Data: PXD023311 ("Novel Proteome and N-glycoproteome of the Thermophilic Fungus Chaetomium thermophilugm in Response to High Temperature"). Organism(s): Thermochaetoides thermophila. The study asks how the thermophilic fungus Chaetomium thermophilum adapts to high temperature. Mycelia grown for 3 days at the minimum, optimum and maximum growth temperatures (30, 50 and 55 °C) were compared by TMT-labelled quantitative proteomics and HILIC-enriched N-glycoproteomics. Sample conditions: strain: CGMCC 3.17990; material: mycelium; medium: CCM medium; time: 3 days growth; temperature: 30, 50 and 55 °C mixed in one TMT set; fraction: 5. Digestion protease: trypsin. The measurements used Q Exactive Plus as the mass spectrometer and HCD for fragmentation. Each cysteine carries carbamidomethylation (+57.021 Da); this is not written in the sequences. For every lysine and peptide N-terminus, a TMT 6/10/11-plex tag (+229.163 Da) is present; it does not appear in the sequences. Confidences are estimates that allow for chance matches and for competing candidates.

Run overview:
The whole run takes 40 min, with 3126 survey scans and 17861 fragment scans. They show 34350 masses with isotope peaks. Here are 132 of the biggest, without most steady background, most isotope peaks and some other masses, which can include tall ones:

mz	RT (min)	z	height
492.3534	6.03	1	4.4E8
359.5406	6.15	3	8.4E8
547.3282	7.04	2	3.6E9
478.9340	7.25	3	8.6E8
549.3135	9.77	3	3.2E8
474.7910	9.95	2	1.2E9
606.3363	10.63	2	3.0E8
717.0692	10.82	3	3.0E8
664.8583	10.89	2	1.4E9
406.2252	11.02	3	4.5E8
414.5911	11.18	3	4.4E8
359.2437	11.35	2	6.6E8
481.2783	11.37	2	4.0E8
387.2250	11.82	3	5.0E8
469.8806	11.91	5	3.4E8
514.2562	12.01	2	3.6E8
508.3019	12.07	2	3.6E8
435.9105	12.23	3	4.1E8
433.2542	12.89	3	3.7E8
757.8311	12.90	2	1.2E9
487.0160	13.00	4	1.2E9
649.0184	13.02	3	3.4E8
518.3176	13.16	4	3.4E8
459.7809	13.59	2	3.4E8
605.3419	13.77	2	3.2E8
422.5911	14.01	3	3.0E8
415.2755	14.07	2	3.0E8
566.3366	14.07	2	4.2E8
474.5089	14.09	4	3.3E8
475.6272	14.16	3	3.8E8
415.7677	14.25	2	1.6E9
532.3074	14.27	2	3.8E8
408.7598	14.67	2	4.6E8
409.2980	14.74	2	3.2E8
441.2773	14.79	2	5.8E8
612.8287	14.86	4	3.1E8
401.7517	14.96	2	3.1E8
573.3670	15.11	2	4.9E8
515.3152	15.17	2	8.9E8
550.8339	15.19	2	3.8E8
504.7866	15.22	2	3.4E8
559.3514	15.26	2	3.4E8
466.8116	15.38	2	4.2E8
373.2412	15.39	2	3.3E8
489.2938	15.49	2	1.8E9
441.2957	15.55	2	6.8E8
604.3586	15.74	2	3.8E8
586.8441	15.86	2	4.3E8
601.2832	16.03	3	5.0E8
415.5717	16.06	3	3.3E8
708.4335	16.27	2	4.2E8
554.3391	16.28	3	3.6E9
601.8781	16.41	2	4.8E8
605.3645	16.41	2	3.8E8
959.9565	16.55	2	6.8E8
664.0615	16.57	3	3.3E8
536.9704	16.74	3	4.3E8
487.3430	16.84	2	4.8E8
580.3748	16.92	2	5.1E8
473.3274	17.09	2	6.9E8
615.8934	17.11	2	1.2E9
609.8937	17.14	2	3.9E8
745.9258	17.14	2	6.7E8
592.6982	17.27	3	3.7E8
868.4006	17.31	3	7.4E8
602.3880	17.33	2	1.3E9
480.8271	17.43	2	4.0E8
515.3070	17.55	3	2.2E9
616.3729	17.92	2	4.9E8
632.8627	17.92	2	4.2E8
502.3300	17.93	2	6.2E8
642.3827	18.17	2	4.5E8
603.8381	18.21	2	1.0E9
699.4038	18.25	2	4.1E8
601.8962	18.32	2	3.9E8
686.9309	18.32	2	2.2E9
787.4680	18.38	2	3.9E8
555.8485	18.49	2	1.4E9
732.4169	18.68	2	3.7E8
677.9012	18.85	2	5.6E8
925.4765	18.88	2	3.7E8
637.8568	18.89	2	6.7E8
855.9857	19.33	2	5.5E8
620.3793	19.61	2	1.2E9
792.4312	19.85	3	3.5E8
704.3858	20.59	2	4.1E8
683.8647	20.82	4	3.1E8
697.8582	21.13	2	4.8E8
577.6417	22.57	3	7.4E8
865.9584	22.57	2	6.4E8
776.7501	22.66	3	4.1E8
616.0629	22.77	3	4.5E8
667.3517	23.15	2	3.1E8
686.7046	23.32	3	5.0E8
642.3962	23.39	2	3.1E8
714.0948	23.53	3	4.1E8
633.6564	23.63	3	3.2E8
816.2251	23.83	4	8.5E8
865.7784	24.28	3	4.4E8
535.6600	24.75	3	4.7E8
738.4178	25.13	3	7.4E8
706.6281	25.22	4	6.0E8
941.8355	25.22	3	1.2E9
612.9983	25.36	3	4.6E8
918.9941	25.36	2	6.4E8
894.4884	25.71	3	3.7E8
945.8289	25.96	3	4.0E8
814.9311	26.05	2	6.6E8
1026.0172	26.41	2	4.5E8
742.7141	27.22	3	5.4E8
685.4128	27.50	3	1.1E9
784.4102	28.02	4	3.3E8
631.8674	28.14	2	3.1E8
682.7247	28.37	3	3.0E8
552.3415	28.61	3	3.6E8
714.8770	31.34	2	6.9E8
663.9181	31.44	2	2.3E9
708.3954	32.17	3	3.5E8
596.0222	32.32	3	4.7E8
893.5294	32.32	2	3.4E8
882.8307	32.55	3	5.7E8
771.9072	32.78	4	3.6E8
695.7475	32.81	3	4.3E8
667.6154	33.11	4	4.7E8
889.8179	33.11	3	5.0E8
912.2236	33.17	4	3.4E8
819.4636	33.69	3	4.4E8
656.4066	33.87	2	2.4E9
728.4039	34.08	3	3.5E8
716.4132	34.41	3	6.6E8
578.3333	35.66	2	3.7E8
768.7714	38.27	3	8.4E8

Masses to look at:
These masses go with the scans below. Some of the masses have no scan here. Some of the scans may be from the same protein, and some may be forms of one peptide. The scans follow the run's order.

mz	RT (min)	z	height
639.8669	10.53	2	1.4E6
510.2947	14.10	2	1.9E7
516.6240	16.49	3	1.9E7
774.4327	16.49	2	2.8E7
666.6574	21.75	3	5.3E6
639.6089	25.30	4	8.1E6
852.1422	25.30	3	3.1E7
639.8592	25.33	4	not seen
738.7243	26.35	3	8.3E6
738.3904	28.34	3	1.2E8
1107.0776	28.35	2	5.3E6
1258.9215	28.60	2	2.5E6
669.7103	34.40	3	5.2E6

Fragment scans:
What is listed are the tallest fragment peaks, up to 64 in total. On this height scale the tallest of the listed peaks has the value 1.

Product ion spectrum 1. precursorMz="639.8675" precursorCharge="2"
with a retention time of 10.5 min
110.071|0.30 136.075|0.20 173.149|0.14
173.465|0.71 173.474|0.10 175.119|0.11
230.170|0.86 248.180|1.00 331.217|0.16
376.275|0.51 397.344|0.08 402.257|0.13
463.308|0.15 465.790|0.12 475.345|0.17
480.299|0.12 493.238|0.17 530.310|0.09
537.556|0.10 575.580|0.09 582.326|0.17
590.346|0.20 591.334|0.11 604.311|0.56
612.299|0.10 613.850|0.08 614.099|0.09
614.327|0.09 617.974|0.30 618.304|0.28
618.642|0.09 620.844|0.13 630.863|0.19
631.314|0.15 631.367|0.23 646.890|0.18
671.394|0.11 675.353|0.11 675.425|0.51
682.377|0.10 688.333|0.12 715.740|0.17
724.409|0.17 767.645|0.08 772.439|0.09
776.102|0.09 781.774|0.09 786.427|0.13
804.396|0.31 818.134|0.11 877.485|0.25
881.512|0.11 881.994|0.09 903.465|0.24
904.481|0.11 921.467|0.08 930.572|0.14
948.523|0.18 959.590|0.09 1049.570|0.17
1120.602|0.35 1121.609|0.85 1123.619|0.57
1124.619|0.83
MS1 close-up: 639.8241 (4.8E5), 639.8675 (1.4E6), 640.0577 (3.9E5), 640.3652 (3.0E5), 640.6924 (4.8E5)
Peaks accounted for:
y1 376.275
y2 475.345
y4 675.425
y6 877.485
y7 948.523
b1 331.217
b2 402.257
b4 604.311
b5 675.353
b6 804.396
b7 903.465
y5-H2O 772.439
precursor-H2O(2+) 630.863
tag ion 230.170
precursor-H2O(2+) M+1 631.367
Potential peptides:
#1 TASDAEVK (99%)

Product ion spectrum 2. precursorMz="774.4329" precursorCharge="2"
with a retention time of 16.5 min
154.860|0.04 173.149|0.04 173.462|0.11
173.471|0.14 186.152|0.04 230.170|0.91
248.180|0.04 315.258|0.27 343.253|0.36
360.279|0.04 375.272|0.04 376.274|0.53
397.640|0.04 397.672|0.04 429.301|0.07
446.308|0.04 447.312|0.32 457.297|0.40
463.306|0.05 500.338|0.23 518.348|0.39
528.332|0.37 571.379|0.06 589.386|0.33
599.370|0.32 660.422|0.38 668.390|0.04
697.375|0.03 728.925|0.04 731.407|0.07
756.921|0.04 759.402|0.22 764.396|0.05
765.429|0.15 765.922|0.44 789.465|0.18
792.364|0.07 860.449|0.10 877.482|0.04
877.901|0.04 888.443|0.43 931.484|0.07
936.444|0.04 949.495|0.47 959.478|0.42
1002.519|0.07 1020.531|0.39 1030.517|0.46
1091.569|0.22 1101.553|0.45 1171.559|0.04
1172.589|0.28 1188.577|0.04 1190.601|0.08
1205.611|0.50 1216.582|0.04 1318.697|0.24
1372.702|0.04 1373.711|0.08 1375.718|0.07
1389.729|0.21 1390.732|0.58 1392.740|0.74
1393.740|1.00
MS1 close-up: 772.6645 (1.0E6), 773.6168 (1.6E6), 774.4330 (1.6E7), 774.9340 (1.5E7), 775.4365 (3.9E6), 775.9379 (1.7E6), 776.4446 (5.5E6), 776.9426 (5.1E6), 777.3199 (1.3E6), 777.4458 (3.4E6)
Peaks accounted for:
y1 376.274
y2 447.312
y3 518.348
y4 589.386
y5 660.422
y6 789.465
y7 949.495
y8 1020.531
y9 1091.569
y10 1205.611
b1 343.253
b2 457.297
b3 528.332
b4 599.370
b5 759.402
b6 888.443
b7 959.478
b8 1030.517
b9 1101.553
b10 1172.589
y4-H2O 571.379
y7-H2O 931.484
y8-H2O 1002.519
y10-NH3 1188.577
a1 315.258
a2 429.301
a3 500.338
a5 731.407
a6 860.449
precursor-H2O(2+) 765.429
precursor-NH3(2+) 765.922
tag ion 230.170
Potential peptides:
#1 LNAACEAAAAK (99%)

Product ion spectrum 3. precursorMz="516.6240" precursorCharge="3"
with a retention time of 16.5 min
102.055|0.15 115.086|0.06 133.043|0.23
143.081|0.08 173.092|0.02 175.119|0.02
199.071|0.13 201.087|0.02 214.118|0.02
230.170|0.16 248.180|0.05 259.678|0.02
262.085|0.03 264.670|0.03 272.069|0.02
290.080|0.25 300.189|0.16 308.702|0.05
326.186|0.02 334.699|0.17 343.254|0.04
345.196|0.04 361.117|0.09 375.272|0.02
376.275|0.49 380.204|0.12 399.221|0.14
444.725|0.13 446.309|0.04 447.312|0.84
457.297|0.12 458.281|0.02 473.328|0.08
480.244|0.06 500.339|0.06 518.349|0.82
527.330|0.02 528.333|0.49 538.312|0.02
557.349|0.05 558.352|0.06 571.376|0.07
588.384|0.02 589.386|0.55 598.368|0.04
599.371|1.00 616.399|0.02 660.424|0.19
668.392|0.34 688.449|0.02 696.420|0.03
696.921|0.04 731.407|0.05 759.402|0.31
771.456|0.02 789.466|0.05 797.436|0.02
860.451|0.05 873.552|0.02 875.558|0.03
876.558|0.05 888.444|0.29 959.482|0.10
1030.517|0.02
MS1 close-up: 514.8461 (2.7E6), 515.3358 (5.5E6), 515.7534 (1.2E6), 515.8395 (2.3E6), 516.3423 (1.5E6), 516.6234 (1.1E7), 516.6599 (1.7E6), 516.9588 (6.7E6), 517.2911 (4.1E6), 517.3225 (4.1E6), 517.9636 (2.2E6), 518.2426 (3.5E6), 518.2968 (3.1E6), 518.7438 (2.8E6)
Same neutral mass as scan 2, in a different charge state and at about the same time. Shared peaks include that scan's b7, b8, y1, y2, y3, y4, y5 and y6.
Peaks accounted for:
y1 376.275
y2 447.312
y3 518.349
y3(2+) 259.678
y4 589.386
y5 660.424
y6 789.466
b1 343.254
b2 457.297
b3 528.333
b4 599.371
b5 759.402
b6 888.444
b7 959.482
b8 1030.517
y4-H2O 571.376
y6-H2O 771.456
a3 500.339
a5 731.407
a6 860.451
AA-CO internal 115.086
AA internal 143.081
EA-CO internal 173.092
EA internal 201.087
AAA internal 214.118
CE-CO internal 262.085
CE-H2O internal 272.069
CE internal 290.080
ACE internal 361.117
imm. E 102.055
imm. C(cam) 133.043
tag ion 230.170
Potential peptides:
#1 LNAACEAAAAK (99%)

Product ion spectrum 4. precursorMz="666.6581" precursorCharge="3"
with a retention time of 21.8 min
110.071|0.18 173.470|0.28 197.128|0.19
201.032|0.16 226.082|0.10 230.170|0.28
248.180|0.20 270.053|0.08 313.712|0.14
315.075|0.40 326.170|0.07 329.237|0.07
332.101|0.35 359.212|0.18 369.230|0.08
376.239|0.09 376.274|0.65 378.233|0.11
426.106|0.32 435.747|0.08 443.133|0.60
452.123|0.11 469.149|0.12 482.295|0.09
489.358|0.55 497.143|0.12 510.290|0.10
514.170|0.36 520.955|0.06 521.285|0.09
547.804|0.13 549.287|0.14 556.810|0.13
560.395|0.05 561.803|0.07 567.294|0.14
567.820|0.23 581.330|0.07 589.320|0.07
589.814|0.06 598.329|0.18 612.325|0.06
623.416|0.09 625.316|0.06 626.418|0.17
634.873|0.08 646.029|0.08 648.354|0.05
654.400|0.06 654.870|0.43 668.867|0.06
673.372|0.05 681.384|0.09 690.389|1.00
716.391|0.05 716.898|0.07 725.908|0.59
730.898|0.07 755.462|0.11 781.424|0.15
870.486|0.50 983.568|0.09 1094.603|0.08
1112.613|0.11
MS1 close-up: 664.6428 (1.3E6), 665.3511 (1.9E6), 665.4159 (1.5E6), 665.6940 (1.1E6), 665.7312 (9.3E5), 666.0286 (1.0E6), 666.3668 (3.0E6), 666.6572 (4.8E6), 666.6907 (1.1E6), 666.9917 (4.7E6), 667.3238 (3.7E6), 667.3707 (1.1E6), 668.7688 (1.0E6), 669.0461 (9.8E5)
Peaks accounted for: nothing assigned
Potential peptides: none found

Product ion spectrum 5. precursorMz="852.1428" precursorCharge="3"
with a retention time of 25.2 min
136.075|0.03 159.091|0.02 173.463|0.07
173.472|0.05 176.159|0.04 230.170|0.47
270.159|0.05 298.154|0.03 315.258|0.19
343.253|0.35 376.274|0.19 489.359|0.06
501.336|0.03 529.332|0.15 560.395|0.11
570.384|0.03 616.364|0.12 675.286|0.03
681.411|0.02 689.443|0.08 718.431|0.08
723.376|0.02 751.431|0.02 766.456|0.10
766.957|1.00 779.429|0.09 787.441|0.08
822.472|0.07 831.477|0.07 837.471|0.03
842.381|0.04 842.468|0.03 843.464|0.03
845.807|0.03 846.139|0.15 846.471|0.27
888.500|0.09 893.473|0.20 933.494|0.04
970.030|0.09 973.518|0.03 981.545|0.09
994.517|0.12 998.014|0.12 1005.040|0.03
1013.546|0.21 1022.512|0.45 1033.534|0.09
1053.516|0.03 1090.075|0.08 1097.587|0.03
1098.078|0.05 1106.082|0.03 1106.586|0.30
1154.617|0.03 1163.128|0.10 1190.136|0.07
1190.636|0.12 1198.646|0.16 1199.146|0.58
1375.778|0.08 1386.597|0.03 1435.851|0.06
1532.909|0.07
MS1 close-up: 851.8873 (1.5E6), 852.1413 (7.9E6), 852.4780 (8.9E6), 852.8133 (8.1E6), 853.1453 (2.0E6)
Peaks accounted for:
y1 376.274
y2 489.359
y3 560.395
y4 689.443
y6 981.545
y8 1435.851
y8(2+) 718.431
y9 1532.909
y9(2+) 766.957
y10(2+) 831.477
y11(2+) 888.500
y12(2+) 970.030
y13(2+) 1013.546
y14(2+) 1106.586
b1 343.253
b2 529.332
b3 616.364
b4 779.429
b5 893.473
b6 1022.512
b9(2+) 787.441
b11(2+) 933.494
b12(2+) 998.014
b13(2+) 1033.534
b14(2+) 1090.075
y10-H2O(2+) 822.472
y13-NH3(2+) 1005.040
y14-H2O(2+) 1097.587
y14-NH3(2+) 1098.078
a1 315.258
a2 501.336
a4 751.431
a6 994.517
precursor-H2O(3+) 846.139
precursor-NH3(3+) 846.471
EPPK internal 681.411
PPKEYE internal 973.518
imm. Y 136.075
imm. W 159.091
tag ion 230.170
Potential peptides:
#1 IWSYNEPPKEYEAIK (99%)

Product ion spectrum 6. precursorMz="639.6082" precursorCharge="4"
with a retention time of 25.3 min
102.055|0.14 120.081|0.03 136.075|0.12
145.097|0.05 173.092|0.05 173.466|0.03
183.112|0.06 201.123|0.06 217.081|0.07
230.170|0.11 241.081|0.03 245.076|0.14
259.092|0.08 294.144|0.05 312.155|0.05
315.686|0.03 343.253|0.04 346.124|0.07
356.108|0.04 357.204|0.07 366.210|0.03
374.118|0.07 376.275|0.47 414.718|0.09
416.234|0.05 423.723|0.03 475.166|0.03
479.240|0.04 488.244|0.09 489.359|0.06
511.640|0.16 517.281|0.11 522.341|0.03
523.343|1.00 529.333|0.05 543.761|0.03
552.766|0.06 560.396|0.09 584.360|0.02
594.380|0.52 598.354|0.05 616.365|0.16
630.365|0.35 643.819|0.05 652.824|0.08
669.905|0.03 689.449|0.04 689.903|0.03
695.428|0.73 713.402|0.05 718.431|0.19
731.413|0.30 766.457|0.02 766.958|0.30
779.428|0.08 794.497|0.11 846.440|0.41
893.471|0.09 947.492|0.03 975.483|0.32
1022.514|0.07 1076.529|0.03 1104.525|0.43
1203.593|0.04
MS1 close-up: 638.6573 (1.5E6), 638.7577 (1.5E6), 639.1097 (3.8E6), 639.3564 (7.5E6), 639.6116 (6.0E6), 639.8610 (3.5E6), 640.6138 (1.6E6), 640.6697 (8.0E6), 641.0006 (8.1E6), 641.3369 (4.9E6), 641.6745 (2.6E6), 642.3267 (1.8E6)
Peaks accounted for:
y1 376.275
y2 489.359
y3 560.396
y7(2+) 669.905
y8(2+) 718.431
y9(2+) 766.958
y9(3+) 511.640
b1 343.253
b2 529.333
b3 616.365
b4 779.428
b5 893.471
b6 1022.514
b3-H2O 598.354
PKE internal 584.360
imm. E 102.055
imm. Y 136.075
tag ion 230.170
Potential peptides:
#1 IWSYNEPPKEYEAIK selected as M+1 (99%)

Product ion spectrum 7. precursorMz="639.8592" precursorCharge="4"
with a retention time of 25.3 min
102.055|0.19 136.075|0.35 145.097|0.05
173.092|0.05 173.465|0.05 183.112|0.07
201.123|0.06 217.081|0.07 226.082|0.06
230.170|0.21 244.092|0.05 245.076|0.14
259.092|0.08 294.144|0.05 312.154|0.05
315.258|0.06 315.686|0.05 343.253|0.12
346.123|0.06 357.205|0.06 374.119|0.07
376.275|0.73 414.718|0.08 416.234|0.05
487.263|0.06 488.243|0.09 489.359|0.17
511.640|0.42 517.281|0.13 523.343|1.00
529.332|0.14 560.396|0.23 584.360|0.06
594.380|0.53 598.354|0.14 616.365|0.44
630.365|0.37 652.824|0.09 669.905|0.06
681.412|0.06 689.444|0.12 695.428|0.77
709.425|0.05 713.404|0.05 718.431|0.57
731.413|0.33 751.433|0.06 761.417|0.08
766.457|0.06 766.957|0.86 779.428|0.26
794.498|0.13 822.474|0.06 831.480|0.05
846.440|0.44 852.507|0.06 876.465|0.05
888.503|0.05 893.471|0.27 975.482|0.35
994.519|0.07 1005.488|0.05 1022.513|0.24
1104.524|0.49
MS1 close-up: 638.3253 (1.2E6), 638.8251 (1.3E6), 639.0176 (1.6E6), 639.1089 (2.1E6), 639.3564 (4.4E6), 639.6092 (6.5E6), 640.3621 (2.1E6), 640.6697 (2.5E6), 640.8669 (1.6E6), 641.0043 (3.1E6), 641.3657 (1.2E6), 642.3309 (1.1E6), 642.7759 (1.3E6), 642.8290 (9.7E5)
Peaks accounted for:
y1 376.275
y2 489.359
y3 560.396
y4 689.444
y5 852.507
y7(2+) 669.905
y8(2+) 718.431
y9(2+) 766.957
y9(3+) 511.640
y10(2+) 831.480
y11(2+) 888.503
b1 343.253
b2 529.332
b3 616.365
b4 779.428
b5 893.471
b6 1022.513
y8-H2O(2+) 709.425
y10-H2O(2+) 822.474
b3-H2O 598.354
b4-H2O 761.417
b6-NH3 1005.488
a1 315.258
a4 751.433
a6 994.519
NE-H2O internal 226.082
NE internal 244.092
PKE internal 584.360
EPPK internal 681.412
PKEYE internal 876.465
imm. E 102.055
imm. Y 136.075
tag ion 230.170
Potential peptides:
#1 IWSYNEPPKEYEAIK selected as M+2 (99%)

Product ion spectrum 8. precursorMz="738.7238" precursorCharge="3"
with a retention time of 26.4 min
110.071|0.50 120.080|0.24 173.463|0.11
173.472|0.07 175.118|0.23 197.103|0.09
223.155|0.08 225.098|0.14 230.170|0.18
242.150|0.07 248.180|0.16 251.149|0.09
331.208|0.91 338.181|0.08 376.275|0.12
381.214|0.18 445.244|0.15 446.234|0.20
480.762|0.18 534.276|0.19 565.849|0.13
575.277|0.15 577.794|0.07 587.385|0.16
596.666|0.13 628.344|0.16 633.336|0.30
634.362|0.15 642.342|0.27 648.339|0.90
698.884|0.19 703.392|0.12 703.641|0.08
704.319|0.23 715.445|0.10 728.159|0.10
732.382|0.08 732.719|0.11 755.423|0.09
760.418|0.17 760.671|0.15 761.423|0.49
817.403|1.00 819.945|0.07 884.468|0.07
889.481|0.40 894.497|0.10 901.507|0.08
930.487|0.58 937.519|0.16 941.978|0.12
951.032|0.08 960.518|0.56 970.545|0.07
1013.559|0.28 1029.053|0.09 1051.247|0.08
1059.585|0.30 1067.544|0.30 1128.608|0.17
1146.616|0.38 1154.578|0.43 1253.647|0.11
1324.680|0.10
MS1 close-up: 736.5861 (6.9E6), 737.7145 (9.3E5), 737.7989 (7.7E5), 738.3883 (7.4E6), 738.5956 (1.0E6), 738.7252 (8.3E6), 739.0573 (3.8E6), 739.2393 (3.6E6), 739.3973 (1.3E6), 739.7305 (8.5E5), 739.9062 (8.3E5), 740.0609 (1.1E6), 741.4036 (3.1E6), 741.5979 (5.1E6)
Peaks accounted for:
y1 175.118
y3 331.208
y4 446.234
y5 575.277
y6 704.319
y7 817.403
y8 930.487
y9 1067.544
y9(2+) 534.276
y10 1154.578
y10(2+) 577.794
y11 1253.647
y12 1324.680
b4 648.339
b5 761.423
b6 889.481
b7 960.518
b8 1059.585
b9 1146.616
b10(2+) 642.342
b11(2+) 698.884
b12(2+) 755.423
b13(2+) 819.945
b14(2+) 884.468
b15(2+) 941.978
b9-H2O 1128.608
b10-H2O(2+) 633.336
precursor-H2O(3+) 732.382
precursor-NH3(3+) 732.719
SH-CO internal 197.103
HI-CO internal 223.155
SH internal 225.098
IQ internal 242.150
HI internal 251.149
SHI internal 338.181
imm. H 110.071
tag ion 230.170
Potential peptides:
#1 STTEIQAVSHIIEEN[+0.9840]GVR selected as M+1 (90%)

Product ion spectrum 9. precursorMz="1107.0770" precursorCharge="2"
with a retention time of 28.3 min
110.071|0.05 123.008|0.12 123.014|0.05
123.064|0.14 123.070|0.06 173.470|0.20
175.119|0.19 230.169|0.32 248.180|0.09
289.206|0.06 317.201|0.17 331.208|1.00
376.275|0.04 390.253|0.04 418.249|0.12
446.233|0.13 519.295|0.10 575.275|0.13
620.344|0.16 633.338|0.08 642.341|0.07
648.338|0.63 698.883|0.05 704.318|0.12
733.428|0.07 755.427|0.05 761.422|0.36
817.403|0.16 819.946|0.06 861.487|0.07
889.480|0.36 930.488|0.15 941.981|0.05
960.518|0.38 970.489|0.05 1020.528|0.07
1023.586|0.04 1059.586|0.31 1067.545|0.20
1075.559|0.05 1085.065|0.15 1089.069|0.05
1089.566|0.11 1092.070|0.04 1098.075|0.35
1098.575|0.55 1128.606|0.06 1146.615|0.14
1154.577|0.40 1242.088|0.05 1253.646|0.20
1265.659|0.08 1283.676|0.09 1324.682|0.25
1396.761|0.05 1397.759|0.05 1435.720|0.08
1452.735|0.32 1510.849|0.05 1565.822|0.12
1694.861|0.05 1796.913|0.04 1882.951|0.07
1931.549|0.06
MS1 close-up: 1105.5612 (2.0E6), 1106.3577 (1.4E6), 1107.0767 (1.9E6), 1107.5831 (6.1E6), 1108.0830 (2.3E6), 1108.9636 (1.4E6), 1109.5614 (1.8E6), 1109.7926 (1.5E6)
Peaks accounted for:
y1 175.119
y3 331.208
y4 446.233
y5 575.275
y6 704.318
y7 817.403
y8 930.488
y9 1067.545
y10 1154.577
y11 1253.646
y12 1324.682
y13 1452.735
y14 1565.822
y15 1694.861
b1 317.201
b2 418.249
b3 519.295
b4 648.338
b5 761.422
b6 889.480
b7 960.518
b8 1059.586
b9 1146.615
b10 1283.676
b10(2+) 642.341
b11 1396.761
b11(2+) 698.883
b12(2+) 755.427
b13(2+) 819.946
b15 1882.951
b15(2+) 941.981
b16(2+) 970.489
y13-NH3 1435.720
b9-H2O 1128.606
b10-H2O 1265.659
b10-H2O(2+) 633.338
a1 289.206
a2 390.253
a4 620.344
a5 733.428
a6 861.487
precursor-H2O(2+) 1098.075
precursor-NH3(2+) 1098.575
imm. H 110.071
tag ion 230.169
b11 M+1 1397.759
Potential peptides:
#1 STTEIQAVSHIIEEN[+0.9840]GVR (99%)

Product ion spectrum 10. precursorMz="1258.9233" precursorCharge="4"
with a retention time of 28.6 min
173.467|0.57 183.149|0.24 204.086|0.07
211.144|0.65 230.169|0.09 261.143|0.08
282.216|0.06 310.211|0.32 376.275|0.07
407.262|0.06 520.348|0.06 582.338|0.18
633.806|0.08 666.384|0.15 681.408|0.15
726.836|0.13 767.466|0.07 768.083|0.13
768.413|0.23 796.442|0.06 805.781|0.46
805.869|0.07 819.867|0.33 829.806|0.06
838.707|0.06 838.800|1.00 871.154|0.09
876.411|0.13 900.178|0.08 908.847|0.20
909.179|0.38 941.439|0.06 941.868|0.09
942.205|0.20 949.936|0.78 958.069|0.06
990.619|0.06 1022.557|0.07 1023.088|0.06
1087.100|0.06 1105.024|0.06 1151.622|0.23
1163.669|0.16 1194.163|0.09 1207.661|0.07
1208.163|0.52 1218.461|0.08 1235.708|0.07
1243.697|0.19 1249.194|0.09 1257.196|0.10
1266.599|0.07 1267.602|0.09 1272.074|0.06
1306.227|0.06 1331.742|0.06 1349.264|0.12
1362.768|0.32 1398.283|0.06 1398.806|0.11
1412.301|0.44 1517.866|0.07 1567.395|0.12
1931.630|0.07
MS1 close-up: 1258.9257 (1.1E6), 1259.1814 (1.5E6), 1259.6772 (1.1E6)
Peaks accounted for:
y2 261.143
y11 1218.461
y15(2+) 949.936
b5 767.466
b9 1163.669
b9(2+) 582.338
b11(2+) 666.384
b16(2+) 1087.100
b17(2+) 1151.622
b17(3+) 768.083
b18(2+) 1208.163
b18(3+) 805.781
b19(3+) 838.800
b20(2+) 1306.227
b20(3+) 871.154
b21(2+) 1362.768
b21(3+) 908.847
b22(2+) 1412.301
b22(3+) 941.868
b10-NH3 1243.697
b19-NH3(2+) 1249.194
PL-CO internal 183.149
PL internal 211.144
LVP internal 310.211
PLVP internal 407.262
PLVPL internal 520.348
PPKE internal 681.408
tag ion 230.169
b17(3+) M+1 768.413
b21(3+) M+1 909.179
b22(3+) M+1 942.205
Potential peptides:
#1 NRPAVPVAEPAPEKEEELVPLVPLVPPKEPEDEDGEGEIE selected as M+2 (90%)

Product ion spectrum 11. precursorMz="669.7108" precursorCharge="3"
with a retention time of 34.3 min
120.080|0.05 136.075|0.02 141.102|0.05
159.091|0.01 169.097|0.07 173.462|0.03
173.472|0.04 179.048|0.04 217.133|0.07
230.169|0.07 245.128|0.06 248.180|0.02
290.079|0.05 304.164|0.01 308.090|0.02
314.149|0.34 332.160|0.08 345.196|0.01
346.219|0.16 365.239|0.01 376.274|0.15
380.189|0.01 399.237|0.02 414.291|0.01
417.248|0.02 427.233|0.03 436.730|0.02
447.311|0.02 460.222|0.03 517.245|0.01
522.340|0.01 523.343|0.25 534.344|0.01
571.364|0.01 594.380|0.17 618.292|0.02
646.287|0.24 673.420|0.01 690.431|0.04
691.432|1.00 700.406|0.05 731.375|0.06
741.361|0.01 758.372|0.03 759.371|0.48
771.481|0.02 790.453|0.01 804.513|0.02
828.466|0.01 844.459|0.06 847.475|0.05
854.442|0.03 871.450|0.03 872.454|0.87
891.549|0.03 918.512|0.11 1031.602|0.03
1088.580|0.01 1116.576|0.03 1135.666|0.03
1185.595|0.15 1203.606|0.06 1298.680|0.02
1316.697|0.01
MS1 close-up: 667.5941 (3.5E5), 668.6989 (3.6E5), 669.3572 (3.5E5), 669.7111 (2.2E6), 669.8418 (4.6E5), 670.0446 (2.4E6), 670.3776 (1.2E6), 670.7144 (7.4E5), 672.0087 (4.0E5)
Peaks accounted for:
y1 376.274
y2 523.343
y3 594.380
y4 691.432
y4(2+) 346.219
y5 804.513
y6 891.549
y8 1135.666
b1 345.196
b2 460.222
b3 517.245
b4 646.287
b5 759.371
b6 872.454
b8 1116.576
b9 1203.606
b10 1316.697
y4-H2O 673.420
b5-H2O 741.361
b6-H2O 854.442
b9-H2O 1185.595
b10-H2O 1298.680
a4 618.292
a5 731.375
a6 844.459
a8 1088.580
PA-CO internal 141.102
PA internal 169.097
PF-CO internal 217.133
PF internal 245.128
PFS-H2O internal 314.149
PFS internal 332.160
imm. F 120.080
tag ion 230.169
Potential peptides:
#1 DN[+0.9840]GEILPFSIPAFK (99%)

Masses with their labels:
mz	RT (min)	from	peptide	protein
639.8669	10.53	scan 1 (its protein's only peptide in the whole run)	TASDAEVK	J domain-containing protein (G0RZ42) (rests on one peptide)
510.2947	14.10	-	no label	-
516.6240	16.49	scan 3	LNAACEAAAAK	V-type proton ATPase subunit C (G0SEQ7)
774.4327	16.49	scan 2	LNAACEAAAAK	V-type proton ATPase subunit C (G0SEQ7)
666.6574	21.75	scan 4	no label	-
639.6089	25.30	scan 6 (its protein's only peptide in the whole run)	IWSYNEPPKEYEAIK selected as M+1	DUF427 domain-containing protein (G0S0S4) (rests on one peptide)
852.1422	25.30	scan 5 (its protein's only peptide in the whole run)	IWSYNEPPKEYEAIK	DUF427 domain-containing protein (G0S0S4) (rests on one peptide)
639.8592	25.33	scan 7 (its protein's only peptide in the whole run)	IWSYNEPPKEYEAIK selected as M+2	DUF427 domain-containing protein (G0S0S4) (rests on one peptide)
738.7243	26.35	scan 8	STTEIQAVSHIIEEN[+0.9840]GVR selected as M+1	Putative GTP binding protein (G0RZ49)
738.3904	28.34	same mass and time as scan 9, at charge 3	STTEIQAVSHIIEEN[+0.9840]GVR	Putative GTP binding protein (G0RZ49)
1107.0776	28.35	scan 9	STTEIQAVSHIIEEN[+0.9840]GVR	Putative GTP binding protein (G0RZ49)
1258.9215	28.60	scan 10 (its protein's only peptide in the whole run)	NRPAVPVAEPAPEKEEELVPLVPLVPPKEPEDEDGEGEIE selected as M+2	Uncharacterized protein (G0SDW1) (rests on one peptide)
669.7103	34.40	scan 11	DN[+0.9840]GEILPFSIPAFK	V-type proton ATPase subunit C (G0SEQ7)

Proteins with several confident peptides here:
- Scans 2, 3 and 11: 2 peptides of V-type proton ATPase subunit C (CTHT_0059350, G0SEQ7, Chaetomium thermophilum). These scans cover residues 31-44 and 61-71 of its 384 residues.